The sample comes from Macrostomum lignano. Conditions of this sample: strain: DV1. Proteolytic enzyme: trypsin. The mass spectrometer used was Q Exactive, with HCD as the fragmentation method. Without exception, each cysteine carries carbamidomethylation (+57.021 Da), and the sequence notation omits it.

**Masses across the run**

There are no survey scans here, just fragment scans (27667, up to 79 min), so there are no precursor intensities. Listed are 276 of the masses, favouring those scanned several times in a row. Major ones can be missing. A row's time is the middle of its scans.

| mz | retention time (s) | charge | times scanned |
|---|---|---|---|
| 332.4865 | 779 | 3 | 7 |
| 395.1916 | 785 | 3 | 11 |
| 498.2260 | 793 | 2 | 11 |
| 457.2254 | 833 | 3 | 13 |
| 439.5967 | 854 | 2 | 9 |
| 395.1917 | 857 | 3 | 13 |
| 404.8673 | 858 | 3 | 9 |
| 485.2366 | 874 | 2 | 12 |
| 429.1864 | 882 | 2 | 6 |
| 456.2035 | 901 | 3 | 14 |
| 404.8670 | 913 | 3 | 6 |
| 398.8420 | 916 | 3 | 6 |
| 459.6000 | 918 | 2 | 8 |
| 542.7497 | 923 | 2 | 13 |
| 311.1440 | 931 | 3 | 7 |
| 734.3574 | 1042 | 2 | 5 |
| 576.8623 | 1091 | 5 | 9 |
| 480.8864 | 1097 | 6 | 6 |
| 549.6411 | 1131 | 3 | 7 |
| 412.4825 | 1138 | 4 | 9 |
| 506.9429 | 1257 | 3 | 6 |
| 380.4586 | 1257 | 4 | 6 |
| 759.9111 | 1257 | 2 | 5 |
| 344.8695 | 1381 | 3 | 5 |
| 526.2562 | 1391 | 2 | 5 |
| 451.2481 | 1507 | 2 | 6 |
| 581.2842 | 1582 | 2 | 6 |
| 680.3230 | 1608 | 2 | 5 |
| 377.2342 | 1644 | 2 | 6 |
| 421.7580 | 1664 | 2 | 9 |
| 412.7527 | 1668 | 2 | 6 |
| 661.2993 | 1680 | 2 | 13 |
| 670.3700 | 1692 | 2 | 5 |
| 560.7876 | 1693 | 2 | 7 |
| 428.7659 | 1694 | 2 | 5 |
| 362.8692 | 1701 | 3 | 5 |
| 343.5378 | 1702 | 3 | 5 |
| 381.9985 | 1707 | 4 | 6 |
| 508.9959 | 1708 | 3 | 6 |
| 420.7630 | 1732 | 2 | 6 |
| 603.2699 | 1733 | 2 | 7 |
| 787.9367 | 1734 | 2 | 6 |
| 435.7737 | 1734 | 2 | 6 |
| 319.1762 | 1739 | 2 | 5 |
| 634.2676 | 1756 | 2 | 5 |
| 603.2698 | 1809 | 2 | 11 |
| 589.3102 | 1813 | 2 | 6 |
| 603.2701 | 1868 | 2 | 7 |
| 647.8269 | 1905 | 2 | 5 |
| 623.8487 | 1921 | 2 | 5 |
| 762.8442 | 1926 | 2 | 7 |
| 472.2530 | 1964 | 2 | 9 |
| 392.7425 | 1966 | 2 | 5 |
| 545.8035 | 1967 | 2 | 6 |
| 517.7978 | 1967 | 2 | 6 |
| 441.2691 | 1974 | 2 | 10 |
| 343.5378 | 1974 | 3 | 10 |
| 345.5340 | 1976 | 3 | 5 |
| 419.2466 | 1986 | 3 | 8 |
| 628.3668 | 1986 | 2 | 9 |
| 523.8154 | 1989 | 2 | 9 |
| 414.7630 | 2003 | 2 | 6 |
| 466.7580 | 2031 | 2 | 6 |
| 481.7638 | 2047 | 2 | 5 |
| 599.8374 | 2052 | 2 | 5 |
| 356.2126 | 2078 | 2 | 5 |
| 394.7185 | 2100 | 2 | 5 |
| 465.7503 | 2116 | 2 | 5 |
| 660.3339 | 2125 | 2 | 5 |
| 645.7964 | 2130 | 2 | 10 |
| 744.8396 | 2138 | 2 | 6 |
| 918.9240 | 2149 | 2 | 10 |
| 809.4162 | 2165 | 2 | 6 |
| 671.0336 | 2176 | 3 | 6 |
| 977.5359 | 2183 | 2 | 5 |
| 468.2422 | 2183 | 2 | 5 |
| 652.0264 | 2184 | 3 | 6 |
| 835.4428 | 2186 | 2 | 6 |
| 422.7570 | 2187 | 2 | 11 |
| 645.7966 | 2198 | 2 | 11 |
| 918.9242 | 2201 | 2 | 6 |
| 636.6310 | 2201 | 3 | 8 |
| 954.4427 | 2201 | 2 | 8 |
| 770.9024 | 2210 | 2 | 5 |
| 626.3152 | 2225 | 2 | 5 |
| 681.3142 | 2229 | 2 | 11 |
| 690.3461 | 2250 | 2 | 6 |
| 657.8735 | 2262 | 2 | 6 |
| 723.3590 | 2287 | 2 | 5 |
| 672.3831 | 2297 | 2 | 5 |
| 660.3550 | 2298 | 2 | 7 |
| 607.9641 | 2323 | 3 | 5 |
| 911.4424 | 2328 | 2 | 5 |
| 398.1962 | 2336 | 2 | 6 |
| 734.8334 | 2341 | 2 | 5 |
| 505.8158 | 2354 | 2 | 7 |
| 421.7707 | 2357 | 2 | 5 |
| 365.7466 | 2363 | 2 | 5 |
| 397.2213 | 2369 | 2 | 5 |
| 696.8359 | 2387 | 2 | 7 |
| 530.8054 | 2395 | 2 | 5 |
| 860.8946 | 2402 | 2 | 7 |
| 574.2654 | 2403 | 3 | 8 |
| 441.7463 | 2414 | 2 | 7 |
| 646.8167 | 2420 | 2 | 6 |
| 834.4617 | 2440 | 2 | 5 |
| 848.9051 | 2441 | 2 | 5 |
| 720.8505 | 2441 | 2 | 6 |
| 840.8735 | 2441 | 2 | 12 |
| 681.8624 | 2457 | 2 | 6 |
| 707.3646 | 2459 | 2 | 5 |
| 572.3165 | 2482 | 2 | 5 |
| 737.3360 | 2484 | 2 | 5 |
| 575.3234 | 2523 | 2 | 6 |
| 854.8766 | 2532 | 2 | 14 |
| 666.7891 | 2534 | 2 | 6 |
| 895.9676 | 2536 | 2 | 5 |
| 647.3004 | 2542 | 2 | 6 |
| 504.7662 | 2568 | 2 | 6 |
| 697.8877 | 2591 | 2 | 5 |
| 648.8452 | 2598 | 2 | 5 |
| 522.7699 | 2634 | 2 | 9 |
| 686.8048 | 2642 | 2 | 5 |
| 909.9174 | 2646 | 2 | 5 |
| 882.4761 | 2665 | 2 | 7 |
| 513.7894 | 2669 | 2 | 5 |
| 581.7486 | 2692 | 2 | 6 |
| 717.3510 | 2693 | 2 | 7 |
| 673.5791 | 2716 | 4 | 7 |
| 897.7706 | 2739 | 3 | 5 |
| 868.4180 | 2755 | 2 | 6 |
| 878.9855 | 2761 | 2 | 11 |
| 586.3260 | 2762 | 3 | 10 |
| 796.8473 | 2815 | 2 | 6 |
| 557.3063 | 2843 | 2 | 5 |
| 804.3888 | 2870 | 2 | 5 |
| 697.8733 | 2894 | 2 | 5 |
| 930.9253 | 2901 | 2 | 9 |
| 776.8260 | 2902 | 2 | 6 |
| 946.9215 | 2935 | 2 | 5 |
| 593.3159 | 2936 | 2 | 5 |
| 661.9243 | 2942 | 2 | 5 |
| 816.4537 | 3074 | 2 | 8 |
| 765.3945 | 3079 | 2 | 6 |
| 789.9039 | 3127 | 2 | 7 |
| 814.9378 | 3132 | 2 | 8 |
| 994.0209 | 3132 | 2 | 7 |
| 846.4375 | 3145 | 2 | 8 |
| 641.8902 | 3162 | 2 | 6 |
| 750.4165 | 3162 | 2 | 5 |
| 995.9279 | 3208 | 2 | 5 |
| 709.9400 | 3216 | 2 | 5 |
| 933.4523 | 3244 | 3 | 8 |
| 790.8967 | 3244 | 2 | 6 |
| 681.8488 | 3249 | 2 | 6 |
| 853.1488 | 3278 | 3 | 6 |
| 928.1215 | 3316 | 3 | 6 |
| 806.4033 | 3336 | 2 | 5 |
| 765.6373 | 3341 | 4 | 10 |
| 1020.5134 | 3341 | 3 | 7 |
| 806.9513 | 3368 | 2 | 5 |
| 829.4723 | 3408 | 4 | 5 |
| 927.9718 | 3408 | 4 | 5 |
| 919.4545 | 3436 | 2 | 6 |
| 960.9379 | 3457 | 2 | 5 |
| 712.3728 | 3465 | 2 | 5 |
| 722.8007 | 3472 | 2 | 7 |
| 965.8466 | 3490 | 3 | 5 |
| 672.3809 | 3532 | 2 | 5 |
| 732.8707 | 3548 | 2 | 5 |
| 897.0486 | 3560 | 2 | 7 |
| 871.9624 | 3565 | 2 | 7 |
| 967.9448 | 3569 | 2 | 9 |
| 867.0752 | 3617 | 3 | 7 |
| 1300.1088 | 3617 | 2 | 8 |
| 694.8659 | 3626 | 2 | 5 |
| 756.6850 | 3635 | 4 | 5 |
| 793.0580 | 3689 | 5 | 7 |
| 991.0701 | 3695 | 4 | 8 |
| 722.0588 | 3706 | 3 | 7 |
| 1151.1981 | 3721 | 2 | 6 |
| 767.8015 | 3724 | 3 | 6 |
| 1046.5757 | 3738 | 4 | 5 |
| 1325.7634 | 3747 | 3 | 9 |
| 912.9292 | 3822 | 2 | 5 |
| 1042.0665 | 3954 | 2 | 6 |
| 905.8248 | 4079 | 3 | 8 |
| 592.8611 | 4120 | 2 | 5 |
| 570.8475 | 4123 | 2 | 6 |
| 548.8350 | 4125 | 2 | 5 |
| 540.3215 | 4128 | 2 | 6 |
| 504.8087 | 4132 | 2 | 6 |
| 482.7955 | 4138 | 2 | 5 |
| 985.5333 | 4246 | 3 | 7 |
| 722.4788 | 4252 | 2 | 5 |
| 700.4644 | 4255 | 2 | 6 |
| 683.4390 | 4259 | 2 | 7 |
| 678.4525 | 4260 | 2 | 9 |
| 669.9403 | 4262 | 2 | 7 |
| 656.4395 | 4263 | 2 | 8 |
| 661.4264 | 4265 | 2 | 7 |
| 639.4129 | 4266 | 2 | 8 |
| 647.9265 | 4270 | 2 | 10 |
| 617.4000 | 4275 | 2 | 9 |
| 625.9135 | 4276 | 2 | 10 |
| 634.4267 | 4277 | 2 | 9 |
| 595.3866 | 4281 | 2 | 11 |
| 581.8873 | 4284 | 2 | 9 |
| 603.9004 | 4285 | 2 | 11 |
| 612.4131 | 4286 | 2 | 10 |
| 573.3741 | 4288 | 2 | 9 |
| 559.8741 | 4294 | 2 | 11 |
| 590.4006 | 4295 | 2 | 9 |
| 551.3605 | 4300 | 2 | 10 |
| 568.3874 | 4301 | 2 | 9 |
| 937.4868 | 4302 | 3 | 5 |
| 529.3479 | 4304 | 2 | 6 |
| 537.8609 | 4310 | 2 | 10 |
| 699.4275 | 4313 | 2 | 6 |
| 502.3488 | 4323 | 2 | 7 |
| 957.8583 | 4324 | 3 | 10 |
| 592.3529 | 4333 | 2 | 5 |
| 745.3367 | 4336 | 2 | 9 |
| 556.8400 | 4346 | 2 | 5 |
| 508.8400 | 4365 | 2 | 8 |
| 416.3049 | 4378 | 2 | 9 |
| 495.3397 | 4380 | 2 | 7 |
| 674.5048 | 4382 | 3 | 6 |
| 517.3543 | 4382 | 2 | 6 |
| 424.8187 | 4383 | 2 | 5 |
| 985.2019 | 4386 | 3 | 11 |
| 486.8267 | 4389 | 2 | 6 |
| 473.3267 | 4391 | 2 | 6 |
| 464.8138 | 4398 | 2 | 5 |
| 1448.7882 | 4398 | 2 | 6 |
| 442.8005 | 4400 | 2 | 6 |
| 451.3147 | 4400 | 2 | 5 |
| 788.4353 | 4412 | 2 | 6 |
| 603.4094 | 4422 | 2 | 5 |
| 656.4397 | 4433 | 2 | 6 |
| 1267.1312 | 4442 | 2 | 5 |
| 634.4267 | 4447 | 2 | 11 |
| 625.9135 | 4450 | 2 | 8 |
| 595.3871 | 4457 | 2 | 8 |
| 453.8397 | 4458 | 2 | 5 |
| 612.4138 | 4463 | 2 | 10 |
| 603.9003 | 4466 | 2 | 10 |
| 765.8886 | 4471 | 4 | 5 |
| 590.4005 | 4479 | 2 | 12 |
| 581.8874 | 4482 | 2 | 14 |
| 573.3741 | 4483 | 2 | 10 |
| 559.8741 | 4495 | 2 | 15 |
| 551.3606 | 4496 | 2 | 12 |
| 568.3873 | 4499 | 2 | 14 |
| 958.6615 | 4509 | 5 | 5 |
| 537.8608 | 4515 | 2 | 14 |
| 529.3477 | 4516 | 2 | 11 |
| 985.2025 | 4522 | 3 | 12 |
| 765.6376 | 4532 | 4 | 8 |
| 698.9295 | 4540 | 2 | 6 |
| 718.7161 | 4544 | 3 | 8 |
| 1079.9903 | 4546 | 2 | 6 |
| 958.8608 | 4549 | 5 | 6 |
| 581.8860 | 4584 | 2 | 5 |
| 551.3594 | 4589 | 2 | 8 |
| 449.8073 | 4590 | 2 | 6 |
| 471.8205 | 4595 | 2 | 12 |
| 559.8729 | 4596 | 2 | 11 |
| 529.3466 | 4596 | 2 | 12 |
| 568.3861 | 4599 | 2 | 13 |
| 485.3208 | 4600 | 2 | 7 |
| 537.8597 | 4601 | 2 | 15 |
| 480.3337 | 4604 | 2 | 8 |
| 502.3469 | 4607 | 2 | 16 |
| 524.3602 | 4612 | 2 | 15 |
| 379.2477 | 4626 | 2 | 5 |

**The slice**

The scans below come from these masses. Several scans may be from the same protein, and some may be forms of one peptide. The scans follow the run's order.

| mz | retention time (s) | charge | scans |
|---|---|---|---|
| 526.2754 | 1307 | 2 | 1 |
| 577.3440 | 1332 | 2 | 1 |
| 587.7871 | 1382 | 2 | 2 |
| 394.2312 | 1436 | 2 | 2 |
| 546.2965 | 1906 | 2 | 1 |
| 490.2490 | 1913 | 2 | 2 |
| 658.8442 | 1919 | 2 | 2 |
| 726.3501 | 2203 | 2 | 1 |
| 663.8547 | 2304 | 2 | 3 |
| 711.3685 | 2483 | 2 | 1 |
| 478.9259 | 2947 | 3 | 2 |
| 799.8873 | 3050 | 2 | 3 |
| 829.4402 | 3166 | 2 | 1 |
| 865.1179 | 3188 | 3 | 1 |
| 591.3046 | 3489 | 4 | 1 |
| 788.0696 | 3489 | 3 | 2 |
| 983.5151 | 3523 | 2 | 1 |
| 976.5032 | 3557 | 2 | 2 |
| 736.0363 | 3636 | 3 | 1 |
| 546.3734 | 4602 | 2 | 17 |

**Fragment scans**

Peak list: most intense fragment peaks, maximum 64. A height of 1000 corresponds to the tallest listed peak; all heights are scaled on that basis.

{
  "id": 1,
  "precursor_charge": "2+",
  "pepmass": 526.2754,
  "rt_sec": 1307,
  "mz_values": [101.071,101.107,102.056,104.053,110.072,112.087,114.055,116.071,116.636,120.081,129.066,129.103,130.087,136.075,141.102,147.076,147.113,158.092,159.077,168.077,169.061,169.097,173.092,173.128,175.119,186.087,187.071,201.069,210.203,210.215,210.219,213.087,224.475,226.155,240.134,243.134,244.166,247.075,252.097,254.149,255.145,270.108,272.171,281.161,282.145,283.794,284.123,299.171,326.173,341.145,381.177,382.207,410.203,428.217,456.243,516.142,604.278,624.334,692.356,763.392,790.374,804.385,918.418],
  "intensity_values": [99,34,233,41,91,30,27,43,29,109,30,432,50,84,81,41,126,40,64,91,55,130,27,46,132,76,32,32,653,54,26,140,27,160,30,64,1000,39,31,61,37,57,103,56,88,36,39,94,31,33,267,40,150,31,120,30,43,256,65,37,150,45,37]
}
Assigned peaks:
* 244.166 = y2
* 129.103 = y1-18
* 381.177 = int PAPD
* 624.334 = y6
* 102.056 = imm(E)
* 226.155 = y2-18
* 790.374 = b8-18
* 410.203 = b4-18
* 147.113 = y1
* 456.243 = y4
* 101.071 = a1
* 299.171 = b3
* 168.077 = b2-18
* 282.145 = b3-17
* 186.087 = b2
* 281.161 = b3-18
* 169.061 = b2-17
* 130.087 = y1-17
* 158.092 = a2
* 284.123 = int APD
* 101.107 = imm(K)
* 428.217 = b4
Sequence: QGLEPAPDPK (95%)
From: E1 ubiquitin-activating enzyme (BOX15_Mlig031265g5, A0A267DDQ3)

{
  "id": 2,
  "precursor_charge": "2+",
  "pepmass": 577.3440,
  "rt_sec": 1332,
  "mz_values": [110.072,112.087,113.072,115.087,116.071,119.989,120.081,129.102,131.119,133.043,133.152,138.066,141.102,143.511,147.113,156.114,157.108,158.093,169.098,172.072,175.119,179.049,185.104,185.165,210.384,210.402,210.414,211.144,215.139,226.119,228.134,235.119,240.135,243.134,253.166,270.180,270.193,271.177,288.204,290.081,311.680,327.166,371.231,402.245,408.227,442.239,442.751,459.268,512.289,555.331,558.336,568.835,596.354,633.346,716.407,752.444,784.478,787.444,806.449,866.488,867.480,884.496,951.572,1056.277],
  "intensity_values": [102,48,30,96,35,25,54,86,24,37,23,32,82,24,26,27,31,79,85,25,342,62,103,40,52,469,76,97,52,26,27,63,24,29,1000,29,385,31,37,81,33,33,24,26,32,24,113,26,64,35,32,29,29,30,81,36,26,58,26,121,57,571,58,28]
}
Assigned peaks:
* 253.166 = b2-17
* 884.496 = y9
* 270.193 = b2
* 175.119 = y1
* 866.488 = b9
* 442.751 = y9^2
* 169.098 = int PA
* 141.102 = int PA-28
* 716.407 = y7
* 158.093 = y1-17
* 512.289 = y10-17^2
* 787.444 = y8
* 112.087 = imm(R-17)
* 288.204 = y2
* 752.444 = b8
* 327.166 = int PAGT
* 558.336 = y5
* 271.177 = y2-17
* 157.108 = y1-18
* 596.354 = b6
* 568.835 = precursor-17^2
* 228.134 = int NI
* 226.119 = int PAG
* 459.268 = y4
* 402.245 = y3
* 172.072 = int GN
* 442.239 = y4-17
Sequence: LRPAGTVGNIR (99%)
From: Lactamase_B domain-containing protein (A0A1I8GRP3)

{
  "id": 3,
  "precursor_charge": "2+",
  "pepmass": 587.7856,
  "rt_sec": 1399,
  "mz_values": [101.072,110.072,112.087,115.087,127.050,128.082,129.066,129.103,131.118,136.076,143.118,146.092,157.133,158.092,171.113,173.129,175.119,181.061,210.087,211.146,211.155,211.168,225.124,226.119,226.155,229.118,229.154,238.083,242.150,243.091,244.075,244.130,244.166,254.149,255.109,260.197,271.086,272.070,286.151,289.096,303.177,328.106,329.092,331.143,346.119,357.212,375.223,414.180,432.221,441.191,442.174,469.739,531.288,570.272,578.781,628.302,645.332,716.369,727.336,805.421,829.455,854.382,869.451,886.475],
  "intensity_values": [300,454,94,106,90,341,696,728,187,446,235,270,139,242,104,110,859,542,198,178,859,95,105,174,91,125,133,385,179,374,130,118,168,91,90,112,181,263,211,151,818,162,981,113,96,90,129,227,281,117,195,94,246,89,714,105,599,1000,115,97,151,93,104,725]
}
Assigned peaks:
* 716.369 = y6
* 329.092 = b3-17
* 175.119 = y1
* 303.177 = y2
* 886.475 = y8
* 578.781 = precursor-18^2
* 645.332 = y5
* 101.072 = a1
* 432.221 = y3
* 272.070 = b2-17
* 531.288 = y4
* 158.092 = y1-17
* 143.118 = int GL-28
* 286.151 = y2-17
* 442.174 = b4-17
* 271.086 = b2-18
* 242.150 = int GLA
* 328.106 = b3-18
* 829.455 = y7
* 289.096 = b2
* 229.118 = int VE
* 441.191 = b4-18
* 331.143 = int CGL
* 628.302 = y5-17
* 869.451 = y8-17
* 171.113 = int GL
* 346.119 = b3
* 112.087 = imm(R-17)
* 854.382 = b8-18
Sequence: QCGLANVEQR (99%)
From: Lactamase_B domain-containing protein (A0A1I8GRP3)

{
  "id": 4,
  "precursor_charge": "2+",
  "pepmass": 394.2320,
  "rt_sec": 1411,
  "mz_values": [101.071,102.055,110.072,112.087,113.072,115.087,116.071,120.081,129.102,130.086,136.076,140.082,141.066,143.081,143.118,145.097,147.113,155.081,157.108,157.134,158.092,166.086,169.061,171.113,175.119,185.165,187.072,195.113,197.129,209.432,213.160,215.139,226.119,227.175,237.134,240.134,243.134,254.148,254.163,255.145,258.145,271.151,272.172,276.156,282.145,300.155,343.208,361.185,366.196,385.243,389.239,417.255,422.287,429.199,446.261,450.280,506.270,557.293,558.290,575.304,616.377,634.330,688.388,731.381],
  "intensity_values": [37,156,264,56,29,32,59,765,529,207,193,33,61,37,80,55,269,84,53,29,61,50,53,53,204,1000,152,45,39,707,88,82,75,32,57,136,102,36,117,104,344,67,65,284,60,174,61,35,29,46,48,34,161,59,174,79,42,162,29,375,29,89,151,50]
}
Assigned peaks:
* 185.165 = a2
* 129.102 = y1-18
* 575.304 = y5
* 258.145 = y2-18
* 276.156 = y2
* 147.113 = y1
* 130.086 = y1-17
* 300.155 = int IEG
* 446.261 = y4
* 557.293 = y5-18
* 102.055 = imm(E)
* 688.388 = y6
* 213.160 = b2
* 282.145 = int IEG-18
* 429.199 = int EGLE
* 389.239 = y3
Sequence: VIEGLEK (98%)
From: Lactamase_B domain-containing protein (A0A1I8GRP3)

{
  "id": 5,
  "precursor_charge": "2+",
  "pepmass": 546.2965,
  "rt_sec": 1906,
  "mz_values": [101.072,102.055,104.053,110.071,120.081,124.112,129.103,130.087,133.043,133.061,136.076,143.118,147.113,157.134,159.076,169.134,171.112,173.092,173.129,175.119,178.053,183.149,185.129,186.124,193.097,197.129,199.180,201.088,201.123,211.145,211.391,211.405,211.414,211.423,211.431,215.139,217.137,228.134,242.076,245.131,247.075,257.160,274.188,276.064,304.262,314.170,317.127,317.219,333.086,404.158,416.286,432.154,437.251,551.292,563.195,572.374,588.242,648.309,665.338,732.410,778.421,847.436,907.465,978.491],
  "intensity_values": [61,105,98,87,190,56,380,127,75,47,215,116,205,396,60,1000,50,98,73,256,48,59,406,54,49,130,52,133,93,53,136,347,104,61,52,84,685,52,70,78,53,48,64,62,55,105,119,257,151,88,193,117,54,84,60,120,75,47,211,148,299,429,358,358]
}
Assigned peaks:
* 185.129 = b2
* 157.134 = a2
* 907.465 = y7
* 778.421 = y6
* 175.119 = y1
* 136.076 = imm(Y)
* 665.338 = y5
* 102.055 = imm(E)
* 314.170 = b3
* 551.292 = y4
* 274.188 = y2
* 437.251 = y3
* 257.160 = y2-17
* 648.309 = y5-17
Sequence: LAELNNYVR (99%)
From: E1 ubiquitin-activating enzyme (BOX15_Mlig031265g5, A0A267DDQ3)

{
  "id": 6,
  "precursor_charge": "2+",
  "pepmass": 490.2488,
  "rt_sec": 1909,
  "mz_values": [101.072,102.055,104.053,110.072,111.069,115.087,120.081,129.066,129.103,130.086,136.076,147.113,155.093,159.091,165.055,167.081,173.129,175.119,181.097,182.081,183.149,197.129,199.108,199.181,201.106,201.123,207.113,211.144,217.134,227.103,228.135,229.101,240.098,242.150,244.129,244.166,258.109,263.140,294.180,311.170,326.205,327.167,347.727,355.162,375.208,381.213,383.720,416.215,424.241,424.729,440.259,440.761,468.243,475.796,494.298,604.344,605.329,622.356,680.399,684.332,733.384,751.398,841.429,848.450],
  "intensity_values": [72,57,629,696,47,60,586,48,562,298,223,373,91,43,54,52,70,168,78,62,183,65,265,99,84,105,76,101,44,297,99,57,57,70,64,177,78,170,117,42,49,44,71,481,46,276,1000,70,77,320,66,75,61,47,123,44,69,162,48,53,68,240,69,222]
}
Assigned peaks:
* 104.053 = imm(M)
* 120.081 = imm(F)
* 129.103 = y1-18
* 355.162 = int PEQ
* 147.113 = y1
* 424.729 = y7^2
* 130.086 = y1-17
* 381.213 = y3
* 751.398 = y6
* 848.450 = y7
* 622.356 = y5
* 494.298 = y4
* 294.180 = y2
* 201.106 = a2
* 101.072 = imm(Q)
* 416.215 = y7-17^2
* 605.329 = y5-17
* 733.384 = y6-18
* 468.243 = int PEQI
* 229.101 = b2
* 102.055 = imm(E)
* 604.344 = y5-18
Sequence: MPEQISFK (99%)
From: E1 ubiquitin-activating enzyme (BOX15_Mlig031265g5, A0A267DDQ3)

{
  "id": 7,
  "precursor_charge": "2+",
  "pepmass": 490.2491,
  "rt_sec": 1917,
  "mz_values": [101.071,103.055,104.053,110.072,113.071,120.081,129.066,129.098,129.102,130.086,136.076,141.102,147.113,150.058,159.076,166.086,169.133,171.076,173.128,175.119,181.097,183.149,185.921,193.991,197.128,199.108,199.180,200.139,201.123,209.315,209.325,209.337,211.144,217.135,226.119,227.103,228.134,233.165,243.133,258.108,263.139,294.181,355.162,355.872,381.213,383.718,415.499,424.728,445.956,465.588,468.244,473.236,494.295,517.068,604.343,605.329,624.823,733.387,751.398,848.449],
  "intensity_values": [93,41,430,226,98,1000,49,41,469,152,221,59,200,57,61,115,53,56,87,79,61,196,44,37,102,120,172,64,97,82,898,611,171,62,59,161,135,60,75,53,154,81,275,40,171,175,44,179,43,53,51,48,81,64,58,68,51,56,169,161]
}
Same precursor as scan 6 and at about the same time. Recurring here: that scan's y1, y2, y3, y4, y6, y7 and y7^2.
Assigned peaks:
* 120.081 = imm(F)
* 129.102 = y1-18
* 104.053 = imm(M)
* 355.162 = int PEQ
* 147.113 = y1
* 424.728 = y7^2
* 381.213 = y3
* 751.398 = y6
* 848.449 = y7
* 130.086 = y1-17
* 101.071 = imm(Q)
* 294.181 = y2
* 494.295 = y4
* 605.329 = y5-17
* 604.343 = y5-18
* 733.387 = y6-18
* 468.244 = int PEQI
Sequence: MPEQISFK (99%)
From: E1 ubiquitin-activating enzyme (BOX15_Mlig031265g5, A0A267DDQ3)

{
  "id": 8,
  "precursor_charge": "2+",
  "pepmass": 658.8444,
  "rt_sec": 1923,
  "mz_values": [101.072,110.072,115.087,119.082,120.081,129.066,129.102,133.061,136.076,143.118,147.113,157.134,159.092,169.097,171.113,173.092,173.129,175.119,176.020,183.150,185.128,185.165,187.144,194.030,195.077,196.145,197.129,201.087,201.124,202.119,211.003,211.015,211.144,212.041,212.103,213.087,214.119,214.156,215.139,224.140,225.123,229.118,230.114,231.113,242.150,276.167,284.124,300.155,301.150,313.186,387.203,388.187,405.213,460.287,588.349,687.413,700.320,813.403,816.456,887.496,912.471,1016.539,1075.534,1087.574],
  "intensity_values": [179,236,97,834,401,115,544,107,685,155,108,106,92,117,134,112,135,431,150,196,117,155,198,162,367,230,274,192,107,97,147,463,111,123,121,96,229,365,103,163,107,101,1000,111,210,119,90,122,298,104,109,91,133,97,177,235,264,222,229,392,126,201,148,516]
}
Assigned peaks:
* 136.076 = imm(Y)
* 175.119 = y1
* 214.156 = a2
* 700.320 = y6
* 110.072 = imm(H)
* 813.403 = y7
* 242.150 = b2
* 101.072 = a1
* 224.140 = b2-18
* 1075.534 = y9
* 405.213 = b3
* 912.471 = y8
* 387.203 = b3-18
* 225.123 = b2-17
* 388.187 = b3-17
Sequence: QLYVLGHEAMR (99%)
From: E1 ubiquitin-activating enzyme (BOX15_Mlig031265g5, A0A267DDQ3)

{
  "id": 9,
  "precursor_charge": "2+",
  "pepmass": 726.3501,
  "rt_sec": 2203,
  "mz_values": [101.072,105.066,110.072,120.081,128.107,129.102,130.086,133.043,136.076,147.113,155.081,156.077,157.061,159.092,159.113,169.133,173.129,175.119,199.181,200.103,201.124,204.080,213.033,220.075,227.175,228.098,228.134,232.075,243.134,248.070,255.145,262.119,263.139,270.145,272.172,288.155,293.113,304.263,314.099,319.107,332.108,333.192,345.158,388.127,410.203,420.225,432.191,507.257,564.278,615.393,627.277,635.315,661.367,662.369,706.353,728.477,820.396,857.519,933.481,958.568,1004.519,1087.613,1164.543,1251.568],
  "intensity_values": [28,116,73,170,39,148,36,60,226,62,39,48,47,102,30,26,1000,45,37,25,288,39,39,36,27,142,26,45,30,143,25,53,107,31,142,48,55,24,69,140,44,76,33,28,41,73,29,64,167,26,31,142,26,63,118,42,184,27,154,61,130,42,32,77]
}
Assigned peaks:
* 173.129 = a2
* 201.124 = b2
* 820.396 = y8
* 564.278 = y5
* 933.481 = y9
* 129.102 = y1-18
* 248.070 = int SC
* 635.315 = y6
* 319.107 = int SCA
* 1004.519 = y10
* 706.353 = y7
* 159.092 = imm(W)
* 333.192 = y2
* 420.225 = y3
* 507.257 = y4
* 147.113 = y1
* 133.043 = imm(C(cam))
* 288.155 = b3
* 232.075 = int CA
* 204.080 = int CA-28
* 220.075 = int SC-28
* 130.086 = y1-17
* 345.158 = int CAL
* 1164.543 = y11
* 270.145 = b3-18
* 432.191 = int ISCA
* 228.134 = int LN
* 200.103 = int AAG
Sequence: SISCALNAAGSSWK (99%)
From: Lactamase_B domain-containing protein (A0A1I8GRP3)

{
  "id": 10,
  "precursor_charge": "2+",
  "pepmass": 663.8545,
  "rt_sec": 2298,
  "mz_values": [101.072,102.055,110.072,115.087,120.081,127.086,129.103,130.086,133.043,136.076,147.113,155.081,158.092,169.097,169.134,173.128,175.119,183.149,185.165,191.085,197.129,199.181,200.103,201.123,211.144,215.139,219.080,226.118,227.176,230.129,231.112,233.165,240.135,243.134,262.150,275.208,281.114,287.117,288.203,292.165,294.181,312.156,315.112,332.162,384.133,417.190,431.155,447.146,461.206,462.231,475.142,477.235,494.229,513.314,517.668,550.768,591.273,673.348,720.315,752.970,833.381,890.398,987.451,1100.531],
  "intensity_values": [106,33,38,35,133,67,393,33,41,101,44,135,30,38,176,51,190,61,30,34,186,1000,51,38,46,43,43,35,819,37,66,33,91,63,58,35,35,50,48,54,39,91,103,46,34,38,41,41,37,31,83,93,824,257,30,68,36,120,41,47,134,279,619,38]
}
Assigned peaks:
* 199.181 = a2
* 494.229 = y8^2
* 227.176 = b2
* 987.451 = y8
* 890.398 = y7
* 513.314 = y4
* 175.119 = y1
* 155.081 = int PG
* 833.381 = y6
* 673.348 = y5
* 101.072 = imm(Q)
* 315.112 = int PGC
* 475.142 = int PGCC
* 550.768 = y9^2
* 127.086 = int PG-28
* 183.149 = int LP-28
* 288.203 = y2
* 211.144 = int LP
* 133.043 = imm(C(cam))
* 417.190 = y6^2
* 1100.531 = y9
* 226.118 = int PQ
* 158.092 = y1-17
Sequence: LLLPGCCPQLR (99%)
From: Lactamase_B domain-containing protein (A0A1I8GRP3)

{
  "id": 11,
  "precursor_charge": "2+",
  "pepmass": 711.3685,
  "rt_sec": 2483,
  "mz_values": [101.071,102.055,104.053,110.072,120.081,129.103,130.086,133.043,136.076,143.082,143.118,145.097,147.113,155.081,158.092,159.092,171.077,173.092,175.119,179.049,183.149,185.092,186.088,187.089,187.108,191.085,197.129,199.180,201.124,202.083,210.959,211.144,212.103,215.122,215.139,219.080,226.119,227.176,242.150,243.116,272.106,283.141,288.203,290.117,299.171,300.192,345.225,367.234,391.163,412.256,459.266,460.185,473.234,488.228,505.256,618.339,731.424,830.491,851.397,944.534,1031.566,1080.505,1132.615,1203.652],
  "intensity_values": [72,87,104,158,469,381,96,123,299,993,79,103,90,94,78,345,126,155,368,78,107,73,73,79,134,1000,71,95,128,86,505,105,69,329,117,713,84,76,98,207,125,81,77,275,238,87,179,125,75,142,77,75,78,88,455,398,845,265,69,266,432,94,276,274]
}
Assigned peaks:
* 191.085 = a2
* 731.424 = y6
* 219.080 = b2
* 505.256 = y4
* 1031.566 = y9
* 618.339 = y5
* 175.119 = y1
* 1132.615 = y10
* 290.117 = b3
* 1203.652 = y11
* 944.534 = y8
* 830.491 = y7
* 345.225 = y3
* 173.092 = int AT
* 272.106 = b3-18
* 133.043 = imm(C(cam))
* 104.053 = imm(M)
* 145.097 = int AT-28
* 199.180 = int LI-28
* 155.081 = int AT-18
* 488.228 = y4-17
* 202.083 = int SN
* 158.092 = y1-17
* 288.203 = y2
* 227.176 = int LI
* 391.163 = b4
* 460.185 = b5-18
Sequence: SMATSNVLICGLR (99%)
From: E1 ubiquitin-activating enzyme (BOX15_Mlig031265g5, A0A267DDQ3)

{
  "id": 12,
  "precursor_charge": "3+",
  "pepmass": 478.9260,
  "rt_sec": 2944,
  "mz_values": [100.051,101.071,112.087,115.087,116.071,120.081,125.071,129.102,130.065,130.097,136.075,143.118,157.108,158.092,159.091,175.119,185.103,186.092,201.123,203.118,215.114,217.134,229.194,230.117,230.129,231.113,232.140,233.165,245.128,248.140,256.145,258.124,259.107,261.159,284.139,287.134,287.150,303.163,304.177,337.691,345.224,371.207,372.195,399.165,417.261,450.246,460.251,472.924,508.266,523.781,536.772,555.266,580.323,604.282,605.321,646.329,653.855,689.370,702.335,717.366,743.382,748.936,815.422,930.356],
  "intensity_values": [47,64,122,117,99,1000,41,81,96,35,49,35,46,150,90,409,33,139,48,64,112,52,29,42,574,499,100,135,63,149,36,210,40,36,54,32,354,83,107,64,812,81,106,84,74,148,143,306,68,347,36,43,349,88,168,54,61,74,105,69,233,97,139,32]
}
Assigned peaks:
* 120.081 = imm(F)
* 345.224 = y3
* 175.119 = y1
* 580.323 = y9^2
* 523.781 = y8^2
* 472.924 = precursor-18^3
* 743.382 = y6
* 258.124 = b2-18
* 158.092 = y1-17
* 248.140 = a2
* 450.246 = y7^2
* 460.251 = y4
* 233.165 = int FL-28
* 112.087 = imm(R-17)
* 215.114 = y2-17
* 304.177 = int FR
* 372.195 = y6^2
* 232.140 = y2
* 159.091 = imm(W)
* 399.165 = int PWD
* 371.207 = b3-18
* 417.261 = int LFR
* 337.691 = b5-18^2
* 101.071 = a1
* 653.855 = y10^2
* 646.329 = y5
* 284.139 = int PW
* 157.108 = y1-18
* 555.266 = int RPWD
* 259.107 = b2-17
* 256.145 = int PW-28
* 536.772 = b8-18^2
* 261.159 = int FL
Sequence: QFLFRPWDIGR (99%)
From: E1 ubiquitin-activating enzyme (BOX15_Mlig031265g5, A0A267DDQ3)

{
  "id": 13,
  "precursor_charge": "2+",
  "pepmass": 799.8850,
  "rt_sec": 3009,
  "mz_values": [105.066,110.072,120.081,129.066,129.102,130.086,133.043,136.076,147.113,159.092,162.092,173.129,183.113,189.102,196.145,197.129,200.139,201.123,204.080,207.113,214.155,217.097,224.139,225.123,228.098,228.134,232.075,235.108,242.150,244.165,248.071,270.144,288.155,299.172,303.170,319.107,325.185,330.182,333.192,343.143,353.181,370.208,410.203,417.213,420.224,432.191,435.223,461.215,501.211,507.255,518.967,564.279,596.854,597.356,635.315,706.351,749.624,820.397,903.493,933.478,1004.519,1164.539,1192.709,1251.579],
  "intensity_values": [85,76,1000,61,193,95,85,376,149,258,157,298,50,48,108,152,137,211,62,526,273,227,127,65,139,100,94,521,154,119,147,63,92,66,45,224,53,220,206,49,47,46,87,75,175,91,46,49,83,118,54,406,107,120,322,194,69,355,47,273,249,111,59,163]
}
Compared with scan 9, the neutral mass is about 147.07 Da heavier. Shared peaks include scan 9's y4, y5, y6, y7, y8, y9, y10 and y11. Moved by the same mass: that scan's b3 to 435.223 (b4 here).
Assigned peaks:
* 120.081 = imm(F)
* 207.113 = a2
* 235.108 = b2
* 564.279 = y5
* 820.397 = y8
* 635.315 = y6
* 173.129 = int SI-28
* 933.478 = y9
* 159.092 = imm(W)
* 1004.519 = y10
* 217.097 = b2-18
* 319.107 = int SCA
* 330.182 = b3-18
* 201.123 = int SI
* 333.192 = y2
* 706.351 = y7
* 129.102 = y1-18
* 420.224 = y3
* 1251.579 = y12
* 147.113 = y1
* 248.071 = int SC
* 200.139 = int LN-28
* 507.255 = y4
* 1164.539 = y11
* 228.134 = int LN
* 130.086 = y1-17
* 232.075 = int CA
* 288.155 = int SIS
* 432.191 = int ISCA
* 133.043 = imm(C(cam))
* 417.213 = b4-18
* 299.172 = int ALN
* 270.144 = int SIS-18
* 204.080 = int CA-28
* 129.066 = int AG
* 183.113 = int SI-18
* 435.223 = b4
* 370.208 = int ALNA
Sequence: FSISCALNAAGSSWK (99%)
From: Lactamase_B domain-containing protein (A0A1I8GRP3)

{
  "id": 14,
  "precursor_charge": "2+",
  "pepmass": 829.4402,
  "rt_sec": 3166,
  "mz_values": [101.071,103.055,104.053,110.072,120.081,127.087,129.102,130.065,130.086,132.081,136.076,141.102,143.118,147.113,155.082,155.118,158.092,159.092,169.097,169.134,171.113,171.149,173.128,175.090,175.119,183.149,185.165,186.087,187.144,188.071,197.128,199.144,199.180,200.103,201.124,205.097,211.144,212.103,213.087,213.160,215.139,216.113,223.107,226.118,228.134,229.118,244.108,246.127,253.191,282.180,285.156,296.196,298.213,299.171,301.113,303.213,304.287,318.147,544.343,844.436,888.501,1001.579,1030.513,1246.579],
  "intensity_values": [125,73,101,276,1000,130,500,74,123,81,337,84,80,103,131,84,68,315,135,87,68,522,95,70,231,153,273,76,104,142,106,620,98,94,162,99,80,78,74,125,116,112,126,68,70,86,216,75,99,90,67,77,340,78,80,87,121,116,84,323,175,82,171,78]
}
Assigned peaks:
* 199.144 = b2
* 171.149 = a2
* 298.213 = b3
* 844.436 = y7
* 159.092 = imm(W)
* 175.119 = y1
* 1030.513 = y8
* 101.071 = imm(Q)
* 104.053 = imm(M)
* 1246.579 = y10
* 158.092 = y1-17
Sequence: VVVLTDWPMAEQLR via the M+1 peak (70%)
From: E1 ubiquitin-activating enzyme (BOX15_Mlig031265g5, A0A267DDQ3), if the peptide is right

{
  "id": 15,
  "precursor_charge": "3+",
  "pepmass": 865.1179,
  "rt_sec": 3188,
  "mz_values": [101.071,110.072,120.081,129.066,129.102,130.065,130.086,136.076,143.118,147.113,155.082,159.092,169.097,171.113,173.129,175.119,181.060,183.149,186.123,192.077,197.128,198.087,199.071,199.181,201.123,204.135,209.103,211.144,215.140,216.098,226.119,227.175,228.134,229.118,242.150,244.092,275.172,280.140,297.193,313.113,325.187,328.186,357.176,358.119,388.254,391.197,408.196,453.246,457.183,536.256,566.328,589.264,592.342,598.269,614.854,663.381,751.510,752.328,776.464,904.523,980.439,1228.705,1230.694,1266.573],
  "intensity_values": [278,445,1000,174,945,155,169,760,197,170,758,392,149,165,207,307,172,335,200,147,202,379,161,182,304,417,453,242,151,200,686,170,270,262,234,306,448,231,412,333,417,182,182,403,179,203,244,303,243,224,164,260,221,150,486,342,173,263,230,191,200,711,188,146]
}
Assigned peaks:
* 120.081 = imm(F)
* 129.102 = y1-18
* 1228.705 = y13
* 226.119 = int PGA
* 614.854 = y13^2
* 209.103 = b2
* 275.172 = y3
* 110.072 = imm(H)
* 325.187 = int AVPG
* 204.135 = y2
* 663.381 = y7
* 453.246 = int PGAVQ
* 101.071 = imm(Q)
* 228.134 = int GAV
* 752.328 = b7
* 589.264 = b11-18^2
* 408.196 = b4
* 242.150 = int LAG
* 280.140 = b3
* 776.464 = y8
* 536.256 = b5
* 592.342 = y6
* 186.123 = y2-18
* 980.439 = b9
* 904.523 = y9
* 357.176 = int LDQ
* 388.254 = y4
* 147.113 = y1
* 130.086 = y1-17
* 566.328 = y12^2
* 598.269 = b11^2
* 1266.573 = b12
Sequence: AHAQQSELDQSAVPGAVQLAGFLAGK (99%)
From: Lactamase_B domain-containing protein (A0A1I8GRP3)

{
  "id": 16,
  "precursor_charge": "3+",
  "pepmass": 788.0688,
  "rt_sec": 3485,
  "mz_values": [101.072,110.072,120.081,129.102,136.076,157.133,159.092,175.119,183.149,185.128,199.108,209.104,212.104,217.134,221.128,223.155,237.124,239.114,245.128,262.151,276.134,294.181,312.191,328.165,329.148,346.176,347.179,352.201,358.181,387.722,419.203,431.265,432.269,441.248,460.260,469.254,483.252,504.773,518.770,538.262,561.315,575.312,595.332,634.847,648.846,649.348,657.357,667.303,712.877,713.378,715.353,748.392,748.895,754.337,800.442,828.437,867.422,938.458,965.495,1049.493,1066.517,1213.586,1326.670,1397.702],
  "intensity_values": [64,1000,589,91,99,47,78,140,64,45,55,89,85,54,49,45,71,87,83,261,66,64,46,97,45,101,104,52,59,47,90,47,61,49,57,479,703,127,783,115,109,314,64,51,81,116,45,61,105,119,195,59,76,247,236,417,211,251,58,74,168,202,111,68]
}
Assigned peaks:
* 110.072 = imm(H)
* 518.770 = b9^2
* 483.252 = b8^2
* 120.081 = imm(F)
* 469.254 = int HALF
* 828.437 = b7
* 575.312 = b10^2
* 262.151 = y2
* 938.458 = y8
* 754.337 = y6
* 800.442 = a7
* 867.422 = y7
* 1213.586 = y10
* 715.353 = b6
* 1066.517 = y9
* 175.119 = y1
* 713.378 = b12^2 isotope
* 649.348 = b11^2 isotope
* 538.262 = y4
* 1326.670 = y11
* 712.877 = b12^2
* 419.203 = b3
* 209.104 = int HA
* 245.128 = y2-17
* 648.846 = b11^2
* 748.895 = b13^2 isotope
* 1049.493 = y9-17
* 1397.702 = y12
* 276.134 = int FQ
* 101.072 = imm(Q)
* 667.303 = y5
* 358.181 = b6^2
* 748.392 = b13^2
* 965.495 = b8
* 157.133 = int AL-28
* 185.128 = int AL
Sequence: FDRPAQIHALFQALSEFESR (99%)
From: E1 ubiquitin-activating enzyme (BOX15_Mlig031265g5, A0A267DDQ3)

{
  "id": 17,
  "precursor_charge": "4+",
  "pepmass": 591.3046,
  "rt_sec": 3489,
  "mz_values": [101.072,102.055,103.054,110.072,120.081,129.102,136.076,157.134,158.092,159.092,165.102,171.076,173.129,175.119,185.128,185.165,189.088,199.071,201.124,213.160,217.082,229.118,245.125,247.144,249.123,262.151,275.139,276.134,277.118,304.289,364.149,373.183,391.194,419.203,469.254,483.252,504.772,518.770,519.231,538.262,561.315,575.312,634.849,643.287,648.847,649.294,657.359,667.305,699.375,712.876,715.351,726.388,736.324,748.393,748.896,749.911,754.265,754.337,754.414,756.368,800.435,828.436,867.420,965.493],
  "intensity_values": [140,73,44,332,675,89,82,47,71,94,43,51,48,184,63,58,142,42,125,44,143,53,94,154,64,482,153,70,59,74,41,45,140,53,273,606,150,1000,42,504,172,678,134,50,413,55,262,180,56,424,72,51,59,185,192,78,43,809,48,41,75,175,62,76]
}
Same neutral mass as scan 16, in a different charge state and at about the same time. The peaks in common include that scan's b12^2, b13^2, y1, y2, y4, y5, y6 and y7.
Assigned peaks:
* 518.770 = b9^2
* 754.337 = y6
* 575.312 = b10^2
* 120.081 = imm(F)
* 483.252 = b8^2
* 538.262 = y4
* 262.151 = y2
* 712.876 = b12^2
* 648.847 = b11^2
* 110.072 = imm(H)
* 469.254 = int HALF
* 748.896 = b13^2 isotope
* 748.393 = b13^2
* 175.119 = y1
* 667.305 = y5
* 828.436 = b7
* 217.082 = int SE
* 189.088 = int SE-28
* 101.072 = imm(Q)
* 391.194 = y3
* 201.124 = int LS
* 245.125 = y2-17
* 965.493 = b8
* 102.055 = imm(E)
* 715.351 = b6
* 158.092 = y1-17
* 276.134 = int FQ
* 249.123 = int EF-28
* 185.128 = int AL
* 867.420 = y7
* 736.324 = y6-18
* 277.118 = int EF
* 649.294 = y5-18
* 419.203 = b3
* 173.129 = int LS-28
* 157.134 = int AL-28
* 373.183 = y3-18
* 199.071 = int SE-18
* 364.149 = int SEF
Sequence: FDRPAQIHALFQALSEFESR (99%)
From: E1 ubiquitin-activating enzyme (BOX15_Mlig031265g5, A0A267DDQ3)

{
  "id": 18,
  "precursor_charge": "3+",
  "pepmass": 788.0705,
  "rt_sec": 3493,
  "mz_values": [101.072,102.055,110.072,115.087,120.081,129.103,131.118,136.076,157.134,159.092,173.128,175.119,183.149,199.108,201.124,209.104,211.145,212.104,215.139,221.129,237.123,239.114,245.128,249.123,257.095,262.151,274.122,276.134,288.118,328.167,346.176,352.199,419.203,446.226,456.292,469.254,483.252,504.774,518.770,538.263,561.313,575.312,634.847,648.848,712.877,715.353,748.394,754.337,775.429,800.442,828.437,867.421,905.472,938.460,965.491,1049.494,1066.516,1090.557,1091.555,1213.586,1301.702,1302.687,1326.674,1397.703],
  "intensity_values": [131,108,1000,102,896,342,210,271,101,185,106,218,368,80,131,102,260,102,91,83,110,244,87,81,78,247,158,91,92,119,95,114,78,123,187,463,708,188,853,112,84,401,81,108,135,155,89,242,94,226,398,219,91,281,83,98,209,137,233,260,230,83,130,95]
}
Same neutral mass as scan 17, in a different charge state and at about the same time. Shared peaks include scan 17's b11^2, b12^2, b13^2, y1, y2, y4, y6 and y7.
Assigned peaks:
* 110.072 = imm(H)
* 120.081 = imm(F)
* 518.770 = b9^2
* 483.252 = b8^2
* 469.254 = int HALF
* 575.312 = b10^2
* 828.437 = b7
* 938.460 = y8
* 1213.586 = y10
* 262.151 = y2
* 754.337 = y6
* 800.442 = a7
* 867.421 = y7
* 175.119 = y1
* 1066.516 = y9
* 715.353 = b6
* 712.877 = b12^2
* 101.072 = imm(Q)
* 201.124 = int LS
* 1326.674 = y11
* 538.263 = y4
* 648.848 = b11^2
* 102.055 = imm(E)
* 173.128 = int LS-28
* 209.104 = int HA
* 1049.494 = y9-17
* 1397.703 = y12
* 276.134 = int FQ
* 748.394 = b13^2
* 245.128 = y2-17
* 965.491 = b8
* 419.203 = b3
Sequence: FDRPAQIHALFQALSEFESR (99%)
From: E1 ubiquitin-activating enzyme (BOX15_Mlig031265g5, A0A267DDQ3)

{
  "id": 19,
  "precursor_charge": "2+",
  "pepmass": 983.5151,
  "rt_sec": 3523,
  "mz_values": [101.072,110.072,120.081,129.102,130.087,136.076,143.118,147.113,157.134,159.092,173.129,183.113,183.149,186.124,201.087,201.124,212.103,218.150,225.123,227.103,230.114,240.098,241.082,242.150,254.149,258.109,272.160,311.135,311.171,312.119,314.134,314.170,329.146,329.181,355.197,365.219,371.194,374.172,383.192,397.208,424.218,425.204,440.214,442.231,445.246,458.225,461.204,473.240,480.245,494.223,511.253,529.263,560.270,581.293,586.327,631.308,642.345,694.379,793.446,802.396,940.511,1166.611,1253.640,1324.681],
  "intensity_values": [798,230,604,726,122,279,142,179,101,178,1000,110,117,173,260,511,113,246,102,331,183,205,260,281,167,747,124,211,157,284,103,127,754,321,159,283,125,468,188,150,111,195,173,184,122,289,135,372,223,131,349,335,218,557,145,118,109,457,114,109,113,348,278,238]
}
Assigned peaks:
* 173.129 = a2
* 101.072 = imm(Q)
* 329.146 = int QEA
* 258.109 = int QE
* 129.102 = y1-18
* 120.081 = imm(F)
* 581.293 = y5
* 201.124 = b2
* 374.172 = int PEF
* 694.379 = y6
* 473.240 = int PEFV
* 511.253 = b5-18
* 1166.611 = y10
* 529.263 = b5
* 227.103 = int PE
* 329.181 = b3
* 458.225 = b4
* 365.219 = y3
* 242.150 = int LQ
* 1253.640 = y11
* 201.087 = int EA
* 218.150 = y2
* 1324.681 = y12
* 480.245 = y4
* 311.135 = int QEA-18
* 240.098 = int QE-18
* 442.231 = int LQEA
* 230.114 = int QE-28
* 147.113 = y1
* 440.214 = b4-18
* 254.149 = int LAS-18
* 311.171 = b3-18
* 586.327 = int PEFVI
* 461.204 = int SPEF
* 314.170 = int EAL
* 371.194 = int LQE
* 272.160 = int LAS
* 130.087 = y1-17
* 793.446 = y7
* 940.511 = y8
* 183.113 = b2-18
* 642.345 = b6
* 314.134 = int SPE
Sequence: SLQEALASPEFVITDFAK (99%)
From: a variant or close relative of E1 ubiquitin-activating enzyme (BOX15_Mlig031265g5, A0A267DDQ3)

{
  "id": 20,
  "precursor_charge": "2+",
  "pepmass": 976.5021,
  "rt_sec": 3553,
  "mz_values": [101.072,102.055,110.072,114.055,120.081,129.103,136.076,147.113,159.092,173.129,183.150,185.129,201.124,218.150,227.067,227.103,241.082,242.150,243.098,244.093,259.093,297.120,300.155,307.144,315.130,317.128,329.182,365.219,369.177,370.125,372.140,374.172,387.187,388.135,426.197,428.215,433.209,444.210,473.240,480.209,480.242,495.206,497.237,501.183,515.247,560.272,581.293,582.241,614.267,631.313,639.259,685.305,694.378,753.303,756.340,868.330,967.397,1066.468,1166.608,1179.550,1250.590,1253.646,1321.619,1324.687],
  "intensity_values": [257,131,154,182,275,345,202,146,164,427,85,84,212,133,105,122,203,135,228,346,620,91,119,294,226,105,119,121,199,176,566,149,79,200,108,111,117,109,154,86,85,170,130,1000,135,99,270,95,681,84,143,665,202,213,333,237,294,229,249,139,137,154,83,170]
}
Assigned peaks:
* 173.129 = a2
* 129.103 = y1-18
* 120.081 = imm(F)
* 581.293 = y5
* 101.072 = imm(Q)
* 1166.608 = y10
* 315.130 = int QDA
* 201.124 = b2
* 694.378 = y6
* 1324.687 = y12
* 1253.646 = y11
* 473.240 = int PEFV
* 374.172 = int PEF
* 147.113 = y1
* 515.247 = b5
* 218.150 = y2
* 102.055 = imm(E)
* 497.237 = b5-18
* 365.219 = y3
* 300.155 = int DAL
* 329.182 = b3
* 428.215 = int LQDA
* 444.210 = b4
* 426.197 = b4-18
* 480.242 = y4
Sequence: SLQDALASPEFVITDFAK (99%)
From: E1 ubiquitin-activating enzyme (BOX15_Mlig031265g5, A0A267DDQ3)

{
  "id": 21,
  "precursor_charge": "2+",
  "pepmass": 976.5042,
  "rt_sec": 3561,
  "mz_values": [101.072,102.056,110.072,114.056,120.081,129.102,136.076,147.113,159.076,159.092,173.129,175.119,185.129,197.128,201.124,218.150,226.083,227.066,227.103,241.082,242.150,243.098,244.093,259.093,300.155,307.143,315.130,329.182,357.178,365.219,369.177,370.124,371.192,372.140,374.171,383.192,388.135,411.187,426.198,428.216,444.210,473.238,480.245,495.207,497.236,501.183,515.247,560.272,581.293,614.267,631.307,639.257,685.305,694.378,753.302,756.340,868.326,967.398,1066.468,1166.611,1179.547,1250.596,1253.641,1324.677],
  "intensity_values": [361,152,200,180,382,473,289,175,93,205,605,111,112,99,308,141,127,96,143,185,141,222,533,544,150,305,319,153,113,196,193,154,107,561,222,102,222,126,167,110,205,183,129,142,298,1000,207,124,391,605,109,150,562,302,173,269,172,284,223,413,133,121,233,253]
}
Same precursor as scan 20 and at about the same time. The peaks in common include scan 20's y2, y3, y4, y5, y6, y10, y11 and y12.
Assigned peaks:
* 173.129 = a2
* 129.102 = y1-18
* 1166.611 = y10
* 581.293 = y5
* 120.081 = imm(F)
* 101.072 = imm(Q)
* 315.130 = int QDA
* 201.124 = b2
* 694.378 = y6
* 497.236 = b5-18
* 1324.677 = y12
* 1253.641 = y11
* 374.171 = int PEF
* 515.247 = b5
* 444.210 = b4
* 365.219 = y3
* 473.238 = int PEFV
* 147.113 = y1
* 426.198 = b4-18
* 329.182 = b3
* 102.056 = imm(E)
* 300.155 = int DAL
* 218.150 = y2
* 480.245 = y4
* 357.178 = int LQD
* 428.216 = int LQDA
* 371.192 = int DALA
Sequence: SLQDALASPEFVITDFAK (99%)
From: E1 ubiquitin-activating enzyme (BOX15_Mlig031265g5, A0A267DDQ3)

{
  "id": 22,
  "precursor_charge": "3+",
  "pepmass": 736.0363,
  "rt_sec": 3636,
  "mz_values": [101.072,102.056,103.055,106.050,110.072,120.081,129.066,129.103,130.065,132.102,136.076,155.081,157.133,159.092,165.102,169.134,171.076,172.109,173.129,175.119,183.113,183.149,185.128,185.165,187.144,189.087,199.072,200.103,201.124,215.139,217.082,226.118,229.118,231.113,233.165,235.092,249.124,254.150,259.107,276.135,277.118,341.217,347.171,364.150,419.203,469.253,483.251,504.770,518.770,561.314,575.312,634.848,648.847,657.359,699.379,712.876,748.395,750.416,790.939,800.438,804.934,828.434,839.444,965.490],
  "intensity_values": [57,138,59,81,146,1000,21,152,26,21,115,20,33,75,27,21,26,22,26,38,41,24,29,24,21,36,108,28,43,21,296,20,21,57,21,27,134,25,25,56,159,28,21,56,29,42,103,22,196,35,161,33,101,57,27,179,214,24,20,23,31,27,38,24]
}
Compared with scan 16, this peptide measures about 156.10 Da lighter. Shared peaks include scan 16's b7, b8, b8^2, b9^2, b10^2, b11^2, b12^2 and b13^2. Shifted by that mass: that scan's y2 to 106.050 (y1 here).
Assigned peaks:
* 120.081 = imm(F)
* 217.082 = y2-18
* 748.395 = b13^2
* 518.770 = b9^2
* 712.876 = b12^2
* 575.312 = b10^2
* 277.118 = int EF
* 110.072 = imm(H)
* 102.056 = imm(E)
* 249.124 = int EF-28
* 483.251 = b8^2
* 648.847 = b11^2
* 106.050 = y1
* 101.072 = imm(Q)
* 364.150 = y3-18
* 276.135 = int FQ
* 201.124 = int LS
* 469.253 = int HALF
* 183.113 = int LS-18
* 839.444 = b15-18^2
* 157.133 = int AL-28
* 804.934 = b14^2
* 419.203 = b3
* 185.128 = int AL
* 200.103 = int AQ
* 235.092 = y2
* 828.434 = b7
* 173.129 = int LS-28
* 259.107 = int EF-18
* 965.490 = b8
* 800.438 = a7
* 172.109 = int AQ-28
* 347.171 = int FQA
Sequence: FDRPAQIHALFQALSEFES (99%)
From: E1 ubiquitin-activating enzyme (BOX15_Mlig031265g5, A0A267DDQ3)

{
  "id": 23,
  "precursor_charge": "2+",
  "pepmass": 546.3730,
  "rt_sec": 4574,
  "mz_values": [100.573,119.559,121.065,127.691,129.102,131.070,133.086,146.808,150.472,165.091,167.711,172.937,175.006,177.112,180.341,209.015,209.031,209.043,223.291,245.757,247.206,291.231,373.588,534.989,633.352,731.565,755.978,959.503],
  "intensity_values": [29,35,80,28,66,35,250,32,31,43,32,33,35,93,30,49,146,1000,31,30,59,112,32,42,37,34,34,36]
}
Assigned peaks: none
Sequence: unassigned

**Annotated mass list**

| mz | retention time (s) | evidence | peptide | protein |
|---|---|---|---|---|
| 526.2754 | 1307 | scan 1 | QGLEPAPDPK | E1 ubiquitin-activating enzyme (A0A267DDQ3) |
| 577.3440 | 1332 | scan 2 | LRPAGTVGNIR | Lactamase_B domain-containing protein (A0A1I8GRP3) |
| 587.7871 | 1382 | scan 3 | QCGLANVEQR | Lactamase_B domain-containing protein (A0A1I8GRP3) |
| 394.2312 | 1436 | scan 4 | VIEGLEK | Lactamase_B domain-containing protein (A0A1I8GRP3) |
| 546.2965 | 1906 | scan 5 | LAELNNYVR | E1 ubiquitin-activating enzyme (A0A267DDQ3) |
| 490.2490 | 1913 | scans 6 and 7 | MPEQISFK | E1 ubiquitin-activating enzyme (A0A267DDQ3) |
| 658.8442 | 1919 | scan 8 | QLYVLGHEAMR | E1 ubiquitin-activating enzyme (A0A267DDQ3) |
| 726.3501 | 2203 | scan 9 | SISCALNAAGSSWK | Lactamase_B domain-containing protein (A0A1I8GRP3) |
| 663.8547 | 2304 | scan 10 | LLLPGCCPQLR | Lactamase_B domain-containing protein (A0A1I8GRP3) |
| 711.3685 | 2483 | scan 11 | SMATSNVLICGLR | E1 ubiquitin-activating enzyme (A0A267DDQ3) |
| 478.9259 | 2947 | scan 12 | QFLFRPWDIGR | E1 ubiquitin-activating enzyme (A0A267DDQ3) |
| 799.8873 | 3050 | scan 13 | FSISCALNAAGSSWK | Lactamase_B domain-containing protein (A0A1I8GRP3) |
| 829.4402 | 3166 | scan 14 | VVVLTDWPMAEQLR via the M+1 peak (uncertain) | E1 ubiquitin-activating enzyme (A0A267DDQ3), if the peptide is right |
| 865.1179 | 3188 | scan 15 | AHAQQSELDQSAVPGAVQLAGFLAGK | Lactamase_B domain-containing protein (A0A1I8GRP3) |
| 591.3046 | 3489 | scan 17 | FDRPAQIHALFQALSEFESR | E1 ubiquitin-activating enzyme (A0A267DDQ3) |
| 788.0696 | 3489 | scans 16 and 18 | FDRPAQIHALFQALSEFESR | E1 ubiquitin-activating enzyme (A0A267DDQ3) |
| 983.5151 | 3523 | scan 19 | SLQEALASPEFVITDFAK | a variant or close relative of E1 ubiquitin-activating enzyme (A0A267DDQ3) |
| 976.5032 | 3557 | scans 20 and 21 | SLQDALASPEFVITDFAK | E1 ubiquitin-activating enzyme (A0A267DDQ3) |
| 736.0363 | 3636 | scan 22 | FDRPAQIHALFQALSEFES | E1 ubiquitin-activating enzyme (A0A267DDQ3) |
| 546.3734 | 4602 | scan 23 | unlabelled | - |

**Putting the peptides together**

- Scans 1, 5, 6, 7, 8, 11, 12, 16, 17, 18, 19, 20, 21 and 22: 10 peptides of E1 ubiquitin-activating enzyme (BOX15_Mlig031265g5, A0A267DDQ3) or of its close relatives. Scan 14 may belong here too.
- Scans 2, 3, 4, 9, 10, 13 and 15: 7 peptides of Lactamase_B domain-containing protein (A0A1I8GRP3). These scans cover residues 150-164, 175-221 and 450-467 of its 887 residues.